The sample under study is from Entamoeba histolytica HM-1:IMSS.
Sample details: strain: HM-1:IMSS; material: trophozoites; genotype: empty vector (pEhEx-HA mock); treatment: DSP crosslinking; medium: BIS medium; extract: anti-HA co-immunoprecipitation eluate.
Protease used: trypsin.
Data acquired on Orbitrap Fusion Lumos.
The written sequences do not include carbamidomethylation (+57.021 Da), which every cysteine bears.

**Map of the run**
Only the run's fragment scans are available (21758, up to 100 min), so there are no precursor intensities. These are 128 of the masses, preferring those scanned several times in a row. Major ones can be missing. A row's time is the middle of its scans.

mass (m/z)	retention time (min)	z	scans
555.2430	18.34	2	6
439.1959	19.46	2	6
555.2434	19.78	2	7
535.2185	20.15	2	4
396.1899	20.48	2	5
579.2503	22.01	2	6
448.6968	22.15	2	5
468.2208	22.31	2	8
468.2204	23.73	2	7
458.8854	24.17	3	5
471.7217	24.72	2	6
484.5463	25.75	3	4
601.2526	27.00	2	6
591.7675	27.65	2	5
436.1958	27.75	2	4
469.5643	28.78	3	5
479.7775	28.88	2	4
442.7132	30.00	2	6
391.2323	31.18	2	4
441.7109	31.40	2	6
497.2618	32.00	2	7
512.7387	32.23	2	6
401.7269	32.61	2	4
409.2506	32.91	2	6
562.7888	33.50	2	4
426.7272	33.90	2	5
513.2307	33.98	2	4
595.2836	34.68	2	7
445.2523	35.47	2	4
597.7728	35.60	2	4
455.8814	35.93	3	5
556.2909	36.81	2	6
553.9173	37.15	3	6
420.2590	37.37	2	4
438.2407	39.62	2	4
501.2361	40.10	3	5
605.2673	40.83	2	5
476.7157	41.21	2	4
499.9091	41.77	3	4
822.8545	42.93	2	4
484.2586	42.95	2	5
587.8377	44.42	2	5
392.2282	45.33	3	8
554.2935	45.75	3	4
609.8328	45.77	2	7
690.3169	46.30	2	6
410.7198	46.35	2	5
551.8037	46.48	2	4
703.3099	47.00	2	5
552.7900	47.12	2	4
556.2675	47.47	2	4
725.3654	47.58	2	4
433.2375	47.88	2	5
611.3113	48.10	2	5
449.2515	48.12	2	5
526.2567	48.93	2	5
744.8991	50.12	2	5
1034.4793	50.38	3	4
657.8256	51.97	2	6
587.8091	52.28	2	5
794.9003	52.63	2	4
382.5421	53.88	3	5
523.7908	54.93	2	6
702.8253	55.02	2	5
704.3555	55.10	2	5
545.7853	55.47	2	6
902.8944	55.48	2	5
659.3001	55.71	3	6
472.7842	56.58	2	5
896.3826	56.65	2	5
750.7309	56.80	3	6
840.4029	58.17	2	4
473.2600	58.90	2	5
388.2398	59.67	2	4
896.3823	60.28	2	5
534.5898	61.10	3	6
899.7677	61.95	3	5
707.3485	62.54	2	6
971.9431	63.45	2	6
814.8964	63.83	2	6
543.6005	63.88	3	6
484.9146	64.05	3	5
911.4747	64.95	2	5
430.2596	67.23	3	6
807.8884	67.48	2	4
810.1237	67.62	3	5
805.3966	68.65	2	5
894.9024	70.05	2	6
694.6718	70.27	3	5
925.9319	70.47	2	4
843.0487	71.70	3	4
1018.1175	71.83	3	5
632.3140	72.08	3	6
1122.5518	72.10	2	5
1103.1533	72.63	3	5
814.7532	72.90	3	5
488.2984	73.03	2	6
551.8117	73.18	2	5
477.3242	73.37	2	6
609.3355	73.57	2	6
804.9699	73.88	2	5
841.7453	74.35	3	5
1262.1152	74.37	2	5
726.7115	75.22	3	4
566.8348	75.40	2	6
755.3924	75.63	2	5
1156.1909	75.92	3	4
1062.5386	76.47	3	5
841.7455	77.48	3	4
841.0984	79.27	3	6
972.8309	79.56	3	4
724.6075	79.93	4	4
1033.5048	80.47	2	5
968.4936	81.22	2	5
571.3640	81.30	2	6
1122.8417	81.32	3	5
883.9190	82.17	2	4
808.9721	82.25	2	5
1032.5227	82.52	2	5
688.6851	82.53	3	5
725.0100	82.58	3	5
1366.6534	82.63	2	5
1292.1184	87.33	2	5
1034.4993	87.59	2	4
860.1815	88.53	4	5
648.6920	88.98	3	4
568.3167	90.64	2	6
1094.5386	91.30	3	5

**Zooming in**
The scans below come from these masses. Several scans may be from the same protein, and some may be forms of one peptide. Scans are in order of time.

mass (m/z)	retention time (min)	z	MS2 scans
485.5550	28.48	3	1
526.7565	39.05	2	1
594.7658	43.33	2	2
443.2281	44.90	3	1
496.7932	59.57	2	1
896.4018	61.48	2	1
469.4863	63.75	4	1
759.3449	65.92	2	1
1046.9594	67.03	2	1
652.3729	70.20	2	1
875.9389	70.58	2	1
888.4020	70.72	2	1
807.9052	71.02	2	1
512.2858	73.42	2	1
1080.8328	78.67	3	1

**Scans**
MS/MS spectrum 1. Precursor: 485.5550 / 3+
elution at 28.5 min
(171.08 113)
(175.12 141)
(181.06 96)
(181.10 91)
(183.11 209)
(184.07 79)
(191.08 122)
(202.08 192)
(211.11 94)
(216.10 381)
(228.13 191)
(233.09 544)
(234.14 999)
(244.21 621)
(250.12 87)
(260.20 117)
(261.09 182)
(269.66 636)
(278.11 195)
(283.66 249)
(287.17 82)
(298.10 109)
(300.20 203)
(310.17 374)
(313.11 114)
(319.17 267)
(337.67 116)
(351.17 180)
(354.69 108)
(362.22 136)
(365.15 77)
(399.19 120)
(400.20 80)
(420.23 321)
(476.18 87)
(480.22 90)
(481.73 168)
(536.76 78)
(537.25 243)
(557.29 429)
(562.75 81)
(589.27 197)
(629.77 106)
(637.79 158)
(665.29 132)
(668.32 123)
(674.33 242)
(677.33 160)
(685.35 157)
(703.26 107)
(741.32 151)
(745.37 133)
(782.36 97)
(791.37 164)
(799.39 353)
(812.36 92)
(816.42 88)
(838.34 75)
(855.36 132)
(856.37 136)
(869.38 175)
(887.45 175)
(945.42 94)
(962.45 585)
Assignment: YNSQYNQHCLK (prob. 99%)
Protein: Rho GTPase activating protein, putative (EHI_187110, C4LVS8)
Peak annotations: 250.12: a2+, 260.20: y2+, 261.09: b2-NH3+, 278.11: b2+, 365.15: b3+, 400.20: y6++, 420.23: y3+, 476.18: b4-NH3+, 481.73: y7++, 537.25: y8-NH3++, 557.29: y4+, 589.27: y9++, 637.79: y10-NH3++, 668.32: y5-NH3+, 685.35: y5+, 782.36: y6-NH3+, 799.39: y6+, 945.42: y7-NH3+, 962.45: y7+

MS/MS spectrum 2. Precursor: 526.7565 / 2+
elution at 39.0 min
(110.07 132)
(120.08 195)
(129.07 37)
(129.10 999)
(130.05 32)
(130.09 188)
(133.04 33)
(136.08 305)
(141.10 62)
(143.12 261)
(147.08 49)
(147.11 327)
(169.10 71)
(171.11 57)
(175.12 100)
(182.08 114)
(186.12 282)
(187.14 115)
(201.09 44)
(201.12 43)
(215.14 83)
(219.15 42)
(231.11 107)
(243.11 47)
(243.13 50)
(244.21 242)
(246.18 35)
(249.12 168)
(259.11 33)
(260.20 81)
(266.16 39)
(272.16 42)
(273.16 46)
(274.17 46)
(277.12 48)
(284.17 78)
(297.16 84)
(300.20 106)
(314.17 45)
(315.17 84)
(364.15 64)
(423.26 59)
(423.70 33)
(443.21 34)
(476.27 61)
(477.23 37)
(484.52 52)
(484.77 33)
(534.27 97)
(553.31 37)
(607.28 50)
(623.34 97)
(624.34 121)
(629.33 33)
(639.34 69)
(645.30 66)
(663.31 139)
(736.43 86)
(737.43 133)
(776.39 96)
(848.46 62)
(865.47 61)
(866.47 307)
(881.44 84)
Assignment: EFLESYHK (prob. 99%)
Protein: Rho GTPase activating protein, putative (EHI_187110, C4LVS8)
Peak annotations: 110.07: imm H, 120.08: imm F, 129.10: y1-H2O+, 130.09: y1-NH3+, 136.08: imm Y, 147.11: y1+, 249.12: a2+, 259.11: b2-H2O+, 266.16: y2-H2O+, 277.12: b2+, 284.17: y2+, 477.23: internal FLES, 534.27: y4+, 645.30: y5-H2O+, 663.31: y5+, 776.39: y6+
Probable second peptide in the scan: GKEIAEYIK [z=2] - 186.12: b2+, 260.20: y2+, 315.17: b3+, 423.26: y3+, 623.34: y5+, 736.43: y6+, 865.47: y7+

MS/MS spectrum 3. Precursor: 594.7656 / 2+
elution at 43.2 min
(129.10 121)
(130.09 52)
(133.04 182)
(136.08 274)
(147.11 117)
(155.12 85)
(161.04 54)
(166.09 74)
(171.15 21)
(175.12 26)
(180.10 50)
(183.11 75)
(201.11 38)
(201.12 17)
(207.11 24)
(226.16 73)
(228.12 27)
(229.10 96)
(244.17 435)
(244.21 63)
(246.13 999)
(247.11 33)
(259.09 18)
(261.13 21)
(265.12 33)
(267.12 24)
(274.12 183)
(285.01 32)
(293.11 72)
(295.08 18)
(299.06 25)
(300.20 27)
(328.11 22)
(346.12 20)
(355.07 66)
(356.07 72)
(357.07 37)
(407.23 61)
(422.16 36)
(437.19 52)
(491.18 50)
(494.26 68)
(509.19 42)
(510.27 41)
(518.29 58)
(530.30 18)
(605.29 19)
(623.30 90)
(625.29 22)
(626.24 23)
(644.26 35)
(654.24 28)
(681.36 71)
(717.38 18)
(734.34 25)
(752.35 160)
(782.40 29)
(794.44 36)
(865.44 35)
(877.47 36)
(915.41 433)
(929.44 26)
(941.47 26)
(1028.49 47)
Assignment: CLYEESYPK (prob. 99%)
Protein: N-acetylmuraminidase (EHI_014400, C4LXS4)
Peak annotations: 129.10: y1-H2O+, 130.09: y1-NH3+, 133.04: a1+, 136.08: imm Y, 147.11: y1+, 226.16: y2-H2O+, 244.17: y2+, 246.13: a2+, 259.09: internal EE, 265.12: internal YE-CO, 274.12: b2+, 293.11: internal YE, 328.11: internal EES-H2O, 346.12: internal EES, 407.23: y3+, 422.16: internal YEE, 437.19: b3+, 494.26: y4+, 509.19: internal YEES, 605.29: y5-H2O+, 623.30: y5+, 734.34: y6-H2O+, 752.35: y6+, 915.41: y7+, 1028.49: y8+
Probable second peptide in the scan: IM(+15.99)M(+15.99)TYGGGSIK [z=2] - 261.13: b2+, 518.29: y6+, 681.36: y7+, 782.40: y8+, 929.44: y9+

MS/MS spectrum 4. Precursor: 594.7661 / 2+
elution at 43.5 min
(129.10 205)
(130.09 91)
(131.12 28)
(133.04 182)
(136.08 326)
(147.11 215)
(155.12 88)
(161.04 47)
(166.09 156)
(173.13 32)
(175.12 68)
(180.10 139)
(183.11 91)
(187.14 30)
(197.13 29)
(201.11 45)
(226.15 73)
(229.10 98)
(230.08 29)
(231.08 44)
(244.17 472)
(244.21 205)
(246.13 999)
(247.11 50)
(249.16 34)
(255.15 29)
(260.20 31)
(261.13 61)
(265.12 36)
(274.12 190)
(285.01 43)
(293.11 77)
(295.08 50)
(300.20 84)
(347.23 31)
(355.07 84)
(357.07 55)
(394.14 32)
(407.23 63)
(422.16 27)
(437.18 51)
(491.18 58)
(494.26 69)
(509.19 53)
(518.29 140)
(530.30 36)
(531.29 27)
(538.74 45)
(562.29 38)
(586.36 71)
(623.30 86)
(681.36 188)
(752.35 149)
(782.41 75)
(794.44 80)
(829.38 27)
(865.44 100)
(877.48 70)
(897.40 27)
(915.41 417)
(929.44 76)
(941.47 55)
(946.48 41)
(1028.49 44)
Same precursor as scan 3 and at about the same time. Shared peaks include that scan's y1+, y2+, y3+, y4+, y5+, y6+, y7+ and y8+.
Assignment: CLYEESYPK (prob. 99%)
Protein: N-acetylmuraminidase (EHI_014400, C4LXS4)
Peak annotations: 129.10: y1-H2O+, 130.09: y1-NH3+, 133.04: a1+, 136.08: imm Y, 147.11: y1+, 226.15: y2-H2O+, 244.17: y2+, 246.13: a2+, 265.12: internal YE-CO, 274.12: b2+, 293.11: internal YE, 407.23: y3+, 422.16: internal YEE, 437.18: b3+, 494.26: y4+, 509.19: internal YEES, 623.30: y5+, 752.35: y6+, 897.40: y7-H2O+, 915.41: y7+, 1028.49: y8+
Probable second peptide in the scan: IM(+15.99)M(+15.99)TYGGGSIK [z=2] - 260.20: y2+, 261.13: b2+, 347.23: y3+, 518.29: y6+, 681.36: y7+, 782.41: y8+, 929.44: y9+

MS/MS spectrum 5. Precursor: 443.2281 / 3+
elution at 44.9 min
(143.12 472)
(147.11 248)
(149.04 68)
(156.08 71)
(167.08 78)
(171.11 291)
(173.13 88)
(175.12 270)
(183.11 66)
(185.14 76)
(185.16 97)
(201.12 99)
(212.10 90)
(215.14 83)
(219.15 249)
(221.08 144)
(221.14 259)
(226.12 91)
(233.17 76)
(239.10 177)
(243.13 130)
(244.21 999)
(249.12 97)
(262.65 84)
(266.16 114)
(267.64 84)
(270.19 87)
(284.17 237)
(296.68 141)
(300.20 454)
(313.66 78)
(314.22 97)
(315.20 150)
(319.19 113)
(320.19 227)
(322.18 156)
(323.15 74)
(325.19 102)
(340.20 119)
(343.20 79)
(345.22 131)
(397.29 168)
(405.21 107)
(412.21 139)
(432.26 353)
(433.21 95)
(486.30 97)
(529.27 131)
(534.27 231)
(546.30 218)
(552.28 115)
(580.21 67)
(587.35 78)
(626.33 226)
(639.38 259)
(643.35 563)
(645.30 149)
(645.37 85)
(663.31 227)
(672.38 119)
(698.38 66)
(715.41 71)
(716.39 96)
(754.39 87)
Relative to scan 2, the neutral mass is about 275.16 Da heavier. Recurring here: that scan's y1+, y2+, y4+ and y5+. Shifted by that mass: that scan's b2+ to 552.28 (b4+ here).
Assignment: FKEFLESYHK (prob. 90%)
Protein: Rho GTPase activating protein, putative (EHI_187110, C4LVS8)
Peak annotations: 147.11: y1+, 266.16: y2-H2O+, 267.64: y4++, 284.17: y2+, 323.15: y5-H2O++, 405.21: b3+, 534.27: y4+, 552.28: b4+, 645.30: y5-H2O+, 663.31: y5+

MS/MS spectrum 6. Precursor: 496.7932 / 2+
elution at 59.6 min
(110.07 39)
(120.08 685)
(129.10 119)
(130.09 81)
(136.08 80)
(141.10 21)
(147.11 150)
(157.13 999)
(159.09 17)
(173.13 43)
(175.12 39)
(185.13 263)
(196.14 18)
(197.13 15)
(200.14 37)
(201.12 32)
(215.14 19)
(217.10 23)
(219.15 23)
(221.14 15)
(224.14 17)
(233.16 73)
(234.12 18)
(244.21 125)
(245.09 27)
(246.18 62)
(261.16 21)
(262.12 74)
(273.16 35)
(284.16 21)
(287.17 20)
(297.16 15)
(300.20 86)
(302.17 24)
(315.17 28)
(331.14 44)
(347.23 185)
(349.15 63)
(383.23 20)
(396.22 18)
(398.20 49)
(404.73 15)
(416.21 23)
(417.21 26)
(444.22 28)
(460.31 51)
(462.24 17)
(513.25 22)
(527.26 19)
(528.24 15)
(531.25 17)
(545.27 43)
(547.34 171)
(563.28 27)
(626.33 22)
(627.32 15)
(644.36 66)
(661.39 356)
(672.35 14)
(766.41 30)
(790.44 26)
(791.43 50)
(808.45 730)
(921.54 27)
Assignment: ALFNSITVK (prob. 99%)
Protein: Rho GTPase activating protein, putative (EHI_187110, C4LVS8)
Peak annotations: 120.08: imm F, 129.10: y1-H2O+, 130.09: y1-NH3+, 147.11: y1+, 157.13: a2+, 173.13: internal SI-CO, 185.13: b2+, 197.13: internal IT-H2O, 201.12: internal SI, 215.14: internal IT, 233.16: internal LF-CO, 234.12: internal FN-CO, 246.18: y2+, 261.16: internal LF, 262.12: internal FN, 284.16: internal SIT-H2O, 297.16: internal NSI-H2O, 302.17: internal SIT, 315.17: internal NSI, 331.14: internal FNS-H2O, 347.23: y3+, 349.15: internal FNS, 396.22: y7-NH3++, 404.73: y7++, 416.21: internal NSIT, 460.31: y4+, 462.24: internal LFNS, 547.34: y5+, 644.36: y6-NH3+, 661.39: y6+, 790.44: y7-H2O+, 791.43: y7-NH3+, 808.45: y7+, 921.54: y8+

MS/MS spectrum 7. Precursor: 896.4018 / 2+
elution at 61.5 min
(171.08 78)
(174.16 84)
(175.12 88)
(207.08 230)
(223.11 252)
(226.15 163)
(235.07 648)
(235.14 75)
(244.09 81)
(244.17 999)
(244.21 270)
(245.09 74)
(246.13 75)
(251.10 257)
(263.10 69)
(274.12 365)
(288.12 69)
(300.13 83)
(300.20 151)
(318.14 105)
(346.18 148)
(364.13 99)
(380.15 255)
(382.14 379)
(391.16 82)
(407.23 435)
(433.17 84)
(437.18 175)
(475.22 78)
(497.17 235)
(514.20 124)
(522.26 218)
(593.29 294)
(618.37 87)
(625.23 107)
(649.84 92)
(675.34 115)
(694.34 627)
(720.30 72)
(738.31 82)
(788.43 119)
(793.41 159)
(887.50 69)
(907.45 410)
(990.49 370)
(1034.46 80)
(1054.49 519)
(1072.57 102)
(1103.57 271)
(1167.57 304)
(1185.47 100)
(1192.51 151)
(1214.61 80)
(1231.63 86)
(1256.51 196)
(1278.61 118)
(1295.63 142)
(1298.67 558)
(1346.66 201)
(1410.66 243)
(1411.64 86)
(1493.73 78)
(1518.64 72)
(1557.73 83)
Assignment: M(+15.99)SFDQLM(+15.99)NVTADYPK (prob. 99%)
Protein: N-acetylmuraminidase (EHI_014400, C4LXS4)
Peak annotations: 171.08: b2-CH4SO+, 207.08: a2+, 226.15: y2-H2O+, 235.07: b2+, 244.09: internal DQ, 244.17: y2+, 263.10: internal FD, 288.12: internal TAD, 318.14: b3-CH4SO+, 364.13: b3-H2O+, 382.14: b3+, 391.16: internal FDQ, 407.23: y3+, 433.17: b4-CH4SO+, 497.17: b4+, 522.26: y4+, 593.29: y5+, 625.23: b5+, 694.34: y6+, 720.30: b6-H2O+, 738.31: b6+, 793.41: y7+, 907.45: y8+, 990.49: y9-CH4SO+, 1034.46: b9-CH4SO+, 1054.49: y9+, 1103.57: y10-CH4SO+, 1167.57: y10+, 1231.63: y11-CH4SO+, 1278.61: y11-NH3+, 1295.63: y11+, 1346.66: y12-CH4SO+, 1410.66: y12+, 1493.73: y13-CH4SO+, 1557.73: y13+
Probable second peptide in the scan: LCYVAEDFNEEM(+15.99)QK [z=2] - 274.12: b2+, 437.18: b3+, 1185.47: y9+, 1256.51: y10+, 1518.64: y12+

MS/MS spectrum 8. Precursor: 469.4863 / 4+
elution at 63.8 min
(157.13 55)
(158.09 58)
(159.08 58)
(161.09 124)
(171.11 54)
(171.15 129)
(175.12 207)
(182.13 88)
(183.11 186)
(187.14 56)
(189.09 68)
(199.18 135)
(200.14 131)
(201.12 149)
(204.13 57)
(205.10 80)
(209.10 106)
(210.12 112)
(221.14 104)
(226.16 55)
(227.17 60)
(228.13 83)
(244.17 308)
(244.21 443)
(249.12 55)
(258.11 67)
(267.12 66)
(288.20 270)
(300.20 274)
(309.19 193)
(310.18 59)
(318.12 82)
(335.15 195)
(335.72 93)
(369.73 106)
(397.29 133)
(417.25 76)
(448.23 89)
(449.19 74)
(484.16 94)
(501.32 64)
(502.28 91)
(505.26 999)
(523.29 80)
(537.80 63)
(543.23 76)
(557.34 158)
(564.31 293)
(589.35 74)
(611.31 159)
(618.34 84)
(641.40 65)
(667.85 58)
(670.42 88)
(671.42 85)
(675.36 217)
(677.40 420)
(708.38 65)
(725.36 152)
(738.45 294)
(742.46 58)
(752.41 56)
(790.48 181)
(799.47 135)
Assignment: STAHM(+15.99)QFEHIIFEIR (prob. 99%)
Protein: N-acetylmuraminidase (EHI_014400, C4LXS4)
Peak annotations: 158.09: y1-NH3+, 161.09: a2+, 175.12: y1+, 189.09: b2+, 288.20: y2+, 417.25: y3+, 543.23: b9++, 564.31: y4+, 677.40: y5+, 790.48: y6+

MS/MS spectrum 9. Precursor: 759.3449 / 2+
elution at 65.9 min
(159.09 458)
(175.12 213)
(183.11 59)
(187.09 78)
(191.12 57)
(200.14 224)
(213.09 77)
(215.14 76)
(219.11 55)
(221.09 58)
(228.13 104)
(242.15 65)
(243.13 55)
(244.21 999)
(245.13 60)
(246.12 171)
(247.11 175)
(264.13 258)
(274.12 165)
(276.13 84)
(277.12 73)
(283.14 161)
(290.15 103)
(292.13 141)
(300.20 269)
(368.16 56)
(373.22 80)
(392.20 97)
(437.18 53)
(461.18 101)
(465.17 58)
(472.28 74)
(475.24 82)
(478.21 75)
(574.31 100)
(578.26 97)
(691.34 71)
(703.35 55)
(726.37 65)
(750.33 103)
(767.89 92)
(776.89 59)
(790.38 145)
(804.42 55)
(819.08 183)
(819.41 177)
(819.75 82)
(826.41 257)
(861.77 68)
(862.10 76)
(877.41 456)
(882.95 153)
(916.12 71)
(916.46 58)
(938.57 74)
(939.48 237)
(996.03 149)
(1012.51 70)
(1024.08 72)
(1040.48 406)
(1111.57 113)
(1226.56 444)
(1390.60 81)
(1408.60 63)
Assignment: QYWYSSEVWNR (prob. 99%)
Protein: N-acetylmuraminidase (EHI_014400, C4LXS4)
Peak annotations: 159.09: imm W, 175.12: y1+, 264.13: a2+, 274.12: b2-H2O+, 292.13: b2+, 461.18: b3-NH3+, 475.24: y3+, 478.21: b3+, 574.31: y4+, 703.35: y5+, 750.33: p-H2O++, 790.38: y6+, 877.41: y7+, 1040.48: y8+, 1226.56: y9+

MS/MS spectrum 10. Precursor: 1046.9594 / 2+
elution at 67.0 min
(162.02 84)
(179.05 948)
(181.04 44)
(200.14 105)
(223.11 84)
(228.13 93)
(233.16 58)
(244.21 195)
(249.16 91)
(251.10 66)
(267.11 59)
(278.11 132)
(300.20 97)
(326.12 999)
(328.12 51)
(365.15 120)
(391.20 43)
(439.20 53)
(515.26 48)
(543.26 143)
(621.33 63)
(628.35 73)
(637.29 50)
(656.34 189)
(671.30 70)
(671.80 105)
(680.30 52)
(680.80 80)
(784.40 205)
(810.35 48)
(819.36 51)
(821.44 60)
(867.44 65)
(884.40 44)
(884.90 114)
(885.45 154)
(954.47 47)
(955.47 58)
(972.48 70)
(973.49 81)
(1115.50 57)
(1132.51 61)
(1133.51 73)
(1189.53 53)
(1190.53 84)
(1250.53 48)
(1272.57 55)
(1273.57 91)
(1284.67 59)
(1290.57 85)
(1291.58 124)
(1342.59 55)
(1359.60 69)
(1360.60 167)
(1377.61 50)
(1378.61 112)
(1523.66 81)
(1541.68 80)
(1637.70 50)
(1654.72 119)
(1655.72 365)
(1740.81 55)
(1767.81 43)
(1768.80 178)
Assignment: YIEHLQTSCGTSYNIFC (prob. 99%)
Protein: N-acetylmuraminidase (EHI_014400, C4LXS4)
Peak annotations: 179.05: y1+, 200.14: internal NI-CO, 223.11: internal SY-CO, 228.13: internal NI, 249.16: a2+, 251.10: internal SY, 267.11: internal EH, 278.11: internal YN, 326.12: y2+, 365.15: internal SYN, 391.20: internal YNI, 439.20: y3+, 515.26: a4+, 543.26: b4+, 628.35: a5+, 656.34: b5+, 680.30: b12-H2O++, 680.80: b12-H2O++ iso1, 784.40: b6+, 867.44: b7-H2O+, 884.40: b15++, 885.45: b7+, 954.47: b8-H2O+, 972.48: b8+, 973.49: b8+ iso1, 1132.51: b9+, 1133.51: b9+ iso1, 1189.53: b10+, 1272.57: b11-H2O+, 1290.57: b11+, 1291.58: b11+ iso1, 1359.60: b12-H2O+, 1377.61: b12+, 1523.66: b13-NH3+, 1637.70: b14-NH3+, 1654.72: b14+, 1767.81: b15+

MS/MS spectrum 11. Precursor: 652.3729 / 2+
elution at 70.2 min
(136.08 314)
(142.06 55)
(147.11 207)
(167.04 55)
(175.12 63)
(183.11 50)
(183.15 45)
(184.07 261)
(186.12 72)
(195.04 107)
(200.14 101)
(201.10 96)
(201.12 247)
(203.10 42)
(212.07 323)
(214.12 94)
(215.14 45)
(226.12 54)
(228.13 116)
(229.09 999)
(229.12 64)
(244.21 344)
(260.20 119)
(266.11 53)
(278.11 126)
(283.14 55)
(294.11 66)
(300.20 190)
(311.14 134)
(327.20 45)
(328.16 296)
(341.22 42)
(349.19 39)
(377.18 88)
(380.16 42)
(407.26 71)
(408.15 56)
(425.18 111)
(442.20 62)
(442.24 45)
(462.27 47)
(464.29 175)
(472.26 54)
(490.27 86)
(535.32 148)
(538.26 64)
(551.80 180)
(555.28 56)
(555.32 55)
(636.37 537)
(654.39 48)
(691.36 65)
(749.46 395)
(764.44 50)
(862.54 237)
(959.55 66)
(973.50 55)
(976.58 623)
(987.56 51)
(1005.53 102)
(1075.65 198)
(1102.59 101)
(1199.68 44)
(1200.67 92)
Assignment: NNVNLITAGFIK (prob. 99%)
Protein: N-acetylmuraminidase (EHI_014400, C4LXS4)
Peak annotations: 147.11: y1+, 186.12: internal NV-CO, 200.14: internal NL-CO, 201.10: a2+, 212.07: b2-NH3+, 214.12: internal NV, 215.14: internal IT, 228.13: internal NL, 229.09: b2+, 260.20: y2+, 311.14: b3-NH3+, 327.20: internal VNL, 328.16: b3+, 341.22: internal NLI, 377.18: internal TAGF, 407.26: y3+, 425.18: b4-NH3+, 442.20: b4+, 464.29: y4+, 535.32: y5+, 538.26: b5-NH3+, 636.37: y6+, 749.46: y7+, 862.54: y8+, 959.55: y9-NH3+, 976.58: y9+, 1075.65: y10+

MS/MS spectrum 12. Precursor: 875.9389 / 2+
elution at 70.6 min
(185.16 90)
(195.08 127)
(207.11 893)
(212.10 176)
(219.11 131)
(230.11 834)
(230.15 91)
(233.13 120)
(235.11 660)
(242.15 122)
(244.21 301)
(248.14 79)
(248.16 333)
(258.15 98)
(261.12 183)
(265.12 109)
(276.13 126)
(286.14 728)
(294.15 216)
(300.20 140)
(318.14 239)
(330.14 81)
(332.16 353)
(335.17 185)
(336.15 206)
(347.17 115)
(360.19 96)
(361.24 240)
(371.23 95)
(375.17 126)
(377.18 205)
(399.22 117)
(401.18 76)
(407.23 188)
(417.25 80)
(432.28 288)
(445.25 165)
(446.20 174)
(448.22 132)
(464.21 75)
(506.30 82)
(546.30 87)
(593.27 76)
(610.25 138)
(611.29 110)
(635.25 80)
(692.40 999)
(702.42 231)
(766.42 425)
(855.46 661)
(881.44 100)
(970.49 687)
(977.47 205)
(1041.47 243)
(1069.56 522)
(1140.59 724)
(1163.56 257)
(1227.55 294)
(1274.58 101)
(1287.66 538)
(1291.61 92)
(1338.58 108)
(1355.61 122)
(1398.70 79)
Assignment: AYTQFAVDYPYALTK (prob. 99%)
Protein: Rho GTPase activating protein, putative (EHI_187110, C4LVS8)
Peak annotations: 207.11: a2+, 212.10: internal TQ-H2O, 219.11: internal FA, 230.11: internal TQ, 230.15: y2-H2O+, 233.13: internal YP-CO, 235.11: b2+, 248.14: internal QF-CO, 248.16: y2+, 261.12: internal YP, 265.12: internal YT, 276.13: internal QF, 286.14: internal AVD, 318.14: b3-H2O+, 332.16: internal PYA, 336.15: b3+, 347.17: internal QFA, 361.24: y3+, 377.18: internal TQF, 432.28: y4+, 445.25: internal PYAL, 446.20: b4-H2O+, 448.22: internal TQFA, 464.21: b4+, 546.30: internal PYALT, 593.27: b5-H2O+, 611.29: b5+, 692.40: y6+, 855.46: y7+, 970.49: y8+, 1041.47: b9-H2O+, 1069.56: y9+, 1140.59: y10+, 1287.66: y11+, 1398.70: y12-NH3+

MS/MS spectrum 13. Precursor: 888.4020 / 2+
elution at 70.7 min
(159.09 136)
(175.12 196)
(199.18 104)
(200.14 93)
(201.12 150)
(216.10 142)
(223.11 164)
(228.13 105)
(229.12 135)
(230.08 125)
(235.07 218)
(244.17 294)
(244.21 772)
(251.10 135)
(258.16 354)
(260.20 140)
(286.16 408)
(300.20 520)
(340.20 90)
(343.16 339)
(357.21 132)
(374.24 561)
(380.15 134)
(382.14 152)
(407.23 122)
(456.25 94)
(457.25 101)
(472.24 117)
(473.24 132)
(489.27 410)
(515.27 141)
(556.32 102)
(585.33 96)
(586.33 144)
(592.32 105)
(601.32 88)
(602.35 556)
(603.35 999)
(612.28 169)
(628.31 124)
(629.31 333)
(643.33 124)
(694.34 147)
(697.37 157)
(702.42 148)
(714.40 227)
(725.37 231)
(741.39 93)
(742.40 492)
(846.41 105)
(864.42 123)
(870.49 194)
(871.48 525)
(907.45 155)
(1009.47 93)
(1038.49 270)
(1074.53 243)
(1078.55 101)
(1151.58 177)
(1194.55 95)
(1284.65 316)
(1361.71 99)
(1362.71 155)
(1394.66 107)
Compared with scan 7, this peptide measures about 16.00 Da lighter. Shared peaks include scan 7's b2+, b3+, y2+, y3+, y6+ and y8+. Shifted by that mass: that scan's y9+ to 1038.49, y10+ to 1151.58, y12+ to 1394.66.
Assignment: M(+15.99)SFDQLMNVTADYPK (prob. 90%)
Protein: N-acetylmuraminidase (EHI_014400, C4LXS4)
Peak annotations: 235.07: b2+, 244.17: y2+, 382.14: b3+, 407.23: y3+, 694.34: y6+, 907.45: y8+, 1038.49: y9+, 1151.58: y10+, 1394.66: y12+

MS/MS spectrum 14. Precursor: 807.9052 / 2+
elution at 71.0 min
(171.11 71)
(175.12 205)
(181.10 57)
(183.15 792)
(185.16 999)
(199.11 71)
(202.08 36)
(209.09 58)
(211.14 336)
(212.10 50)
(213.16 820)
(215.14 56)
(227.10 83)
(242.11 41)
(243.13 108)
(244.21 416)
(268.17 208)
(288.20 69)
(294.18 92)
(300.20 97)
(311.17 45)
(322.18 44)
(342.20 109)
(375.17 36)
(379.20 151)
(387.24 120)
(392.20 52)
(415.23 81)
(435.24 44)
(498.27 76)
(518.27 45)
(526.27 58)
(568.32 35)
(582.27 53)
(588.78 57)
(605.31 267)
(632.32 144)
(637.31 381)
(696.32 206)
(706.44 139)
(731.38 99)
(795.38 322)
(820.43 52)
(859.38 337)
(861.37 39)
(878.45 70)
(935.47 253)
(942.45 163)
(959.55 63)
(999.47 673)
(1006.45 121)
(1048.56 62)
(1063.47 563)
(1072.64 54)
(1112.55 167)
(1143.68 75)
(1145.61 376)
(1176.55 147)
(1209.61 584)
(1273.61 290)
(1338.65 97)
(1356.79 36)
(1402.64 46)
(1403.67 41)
Assignment: VLEPLGFYNM(+15.99)M(+15.99)LR (prob. 99%)
Protein: Rho GTPase activating protein, putative (EHI_187110, C4LVS8)
Peak annotations: 175.12: y1+, 185.16: a2+, 213.16: b2+, 268.17: internal PLG, 288.20: y2+, 342.20: b3+, 415.23: internal PLGF, 435.24: y3+, 518.27: y4-CH4SO+, 582.27: y4+, 588.78: y9++, 605.31: y10-CH4SO++, 632.32: y5-CH4SO+, 637.31: y10++, 696.32: y5+, 795.38: y6-CH4SO+, 859.38: y6+, 942.45: y7-CH4SO+, 999.47: y8-CH4SO+, 1006.45: y7+, 1063.47: y8+, 1112.55: y9-CH4SO+, 1176.55: y9+, 1209.61: y10-CH4SO+, 1273.61: y10+, 1338.65: y11-CH4SO+

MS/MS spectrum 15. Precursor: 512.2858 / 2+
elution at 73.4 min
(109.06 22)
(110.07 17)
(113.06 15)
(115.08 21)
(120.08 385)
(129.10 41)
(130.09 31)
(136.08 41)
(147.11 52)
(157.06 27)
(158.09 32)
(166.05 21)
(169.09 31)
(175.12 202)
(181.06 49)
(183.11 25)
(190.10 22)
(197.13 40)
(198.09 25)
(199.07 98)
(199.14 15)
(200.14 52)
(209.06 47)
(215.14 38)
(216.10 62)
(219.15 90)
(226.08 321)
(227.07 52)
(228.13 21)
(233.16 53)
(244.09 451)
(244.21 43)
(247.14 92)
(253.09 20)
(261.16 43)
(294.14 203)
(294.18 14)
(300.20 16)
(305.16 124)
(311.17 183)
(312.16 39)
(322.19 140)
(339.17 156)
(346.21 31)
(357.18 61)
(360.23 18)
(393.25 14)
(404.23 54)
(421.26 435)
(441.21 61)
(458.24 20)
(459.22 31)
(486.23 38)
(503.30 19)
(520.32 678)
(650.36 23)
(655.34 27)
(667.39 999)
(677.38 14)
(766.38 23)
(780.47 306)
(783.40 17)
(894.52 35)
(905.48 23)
Assignment: ENIFVVFR (prob. 99%)
Protein: N-acetylmuraminidase (EHI_014400, C4LXS4)
Peak annotations: 120.08: imm F, 158.09: y1-NH3+, 175.12: y1+, 199.14: internal VV, 200.14: internal NI-CO, 216.10: a2+, 219.15: internal FV-CO, 226.08: b2-H2O+, 227.07: b2-NH3+, 228.13: internal NI, 233.16: internal IF-CO, 244.09: b2+, 247.14: internal FV, 261.16: internal IF, 305.16: y2-NH3+, 322.19: y2+, 339.17: b3-H2O+, 346.21: internal FVV, 357.18: b3+, 360.23: internal IFV, 404.23: y3-NH3+, 421.26: y3+, 486.23: b4-H2O+, 503.30: y4-NH3+, 520.32: y4+, 650.36: y5-NH3+, 667.39: y5+, 780.47: y6+, 894.52: y7+

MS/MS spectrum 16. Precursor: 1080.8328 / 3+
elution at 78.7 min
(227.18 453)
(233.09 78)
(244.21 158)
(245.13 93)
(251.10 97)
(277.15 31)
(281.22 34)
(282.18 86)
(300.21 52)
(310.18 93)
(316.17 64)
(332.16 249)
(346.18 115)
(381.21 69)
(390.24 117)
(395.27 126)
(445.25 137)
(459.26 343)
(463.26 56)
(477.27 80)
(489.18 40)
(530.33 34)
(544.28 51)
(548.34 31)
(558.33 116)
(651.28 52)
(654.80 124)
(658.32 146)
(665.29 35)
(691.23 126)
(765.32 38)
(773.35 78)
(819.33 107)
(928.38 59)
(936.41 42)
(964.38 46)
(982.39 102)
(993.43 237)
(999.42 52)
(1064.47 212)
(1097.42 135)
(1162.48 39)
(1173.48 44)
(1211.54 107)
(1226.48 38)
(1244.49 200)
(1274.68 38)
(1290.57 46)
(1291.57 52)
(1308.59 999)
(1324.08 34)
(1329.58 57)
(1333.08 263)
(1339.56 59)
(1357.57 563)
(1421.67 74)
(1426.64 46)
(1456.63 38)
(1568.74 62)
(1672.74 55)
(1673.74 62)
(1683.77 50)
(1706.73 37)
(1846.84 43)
Assignment: LIYSVPSGSCSDKYDFIPFAGYDNYAYK (prob. 99%)
Protein: N-acetylmuraminidase (EHI_014400, C4LXS4)
Peak annotations: 227.18: b2+, 233.09: internal YS-H2O, 245.13: internal PF, 251.10: internal YS, 277.15: internal IY, 310.18: y2+, 316.17: internal PFA, 381.21: y3+, 390.24: b3+, 459.26: b4-H2O+, 463.26: internal IYSV, 477.27: b4+, 544.28: y4+, 558.33: b5-H2O+, 651.28: internal PFAGYD, 654.80: y11++, 658.32: y5+, 773.35: y6+, 936.41: y7+, 993.43: y8+, 1064.47: y9+, 1211.54: y10+, 1290.57: y11-H2O+, 1291.57: y11-NH3+, 1308.59: y11+, 1324.08: y23-H2O++, 1333.08: y23++, 1421.67: y12+, 1568.74: y13+, 1672.74: b15+, 1673.74: b15+ iso1, 1683.77: y14+, 1846.84: y15+

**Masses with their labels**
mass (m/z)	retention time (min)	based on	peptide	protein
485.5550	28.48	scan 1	YNSQYNQHCLK	Rho GTPase activating protein, putative (C4LVS8)
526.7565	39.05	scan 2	EFLESYHK	Rho GTPase activating protein, putative (C4LVS8)
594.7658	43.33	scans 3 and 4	CLYEESYPK	N-acetylmuraminidase (C4LXS4)
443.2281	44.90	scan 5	FKEFLESYHK	Rho GTPase activating protein, putative (C4LVS8)
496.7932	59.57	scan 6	ALFNSITVK	Rho GTPase activating protein, putative (C4LVS8)
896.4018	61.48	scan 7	M(+15.99)SFDQLM(+15.99)NVTADYPK	N-acetylmuraminidase (C4LXS4)
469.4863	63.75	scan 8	STAHM(+15.99)QFEHIIFEIR	N-acetylmuraminidase (C4LXS4)
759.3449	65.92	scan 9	QYWYSSEVWNR	N-acetylmuraminidase (C4LXS4)
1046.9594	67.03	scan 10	YIEHLQTSCGTSYNIFC	N-acetylmuraminidase (C4LXS4)
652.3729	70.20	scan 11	NNVNLITAGFIK	N-acetylmuraminidase (C4LXS4)
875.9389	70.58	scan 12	AYTQFAVDYPYALTK	Rho GTPase activating protein, putative (C4LVS8)
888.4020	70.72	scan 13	M(+15.99)SFDQLMNVTADYPK	N-acetylmuraminidase (C4LXS4)
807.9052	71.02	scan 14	VLEPLGFYNM(+15.99)M(+15.99)LR	Rho GTPase activating protein, putative (C4LVS8)
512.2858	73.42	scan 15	ENIFVVFR	N-acetylmuraminidase (C4LXS4)
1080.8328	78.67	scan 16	LIYSVPSGSCSDKYDFIPFAGYDNYAYK	N-acetylmuraminidase (C4LXS4)

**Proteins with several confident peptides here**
- Scans 1, 2, 5, 6, 12 and 14: 6 peptides of Rho GTPase activating protein, putative (EHI_187110, C4LVS8). These scans cover residues 31-40, 42-54, 132-146, 153-163 and 195-203 of its 894 residues.
- Scans 3, 4, 7, 8, 9, 10, 11, 13, 15 and 16: 8 peptides of N-acetylmuraminidase (EHI_014400, C4LXS4). These scans cover residues 31-39, 59-78, 96-110, 112-137 and 166-210 of its 210 residues.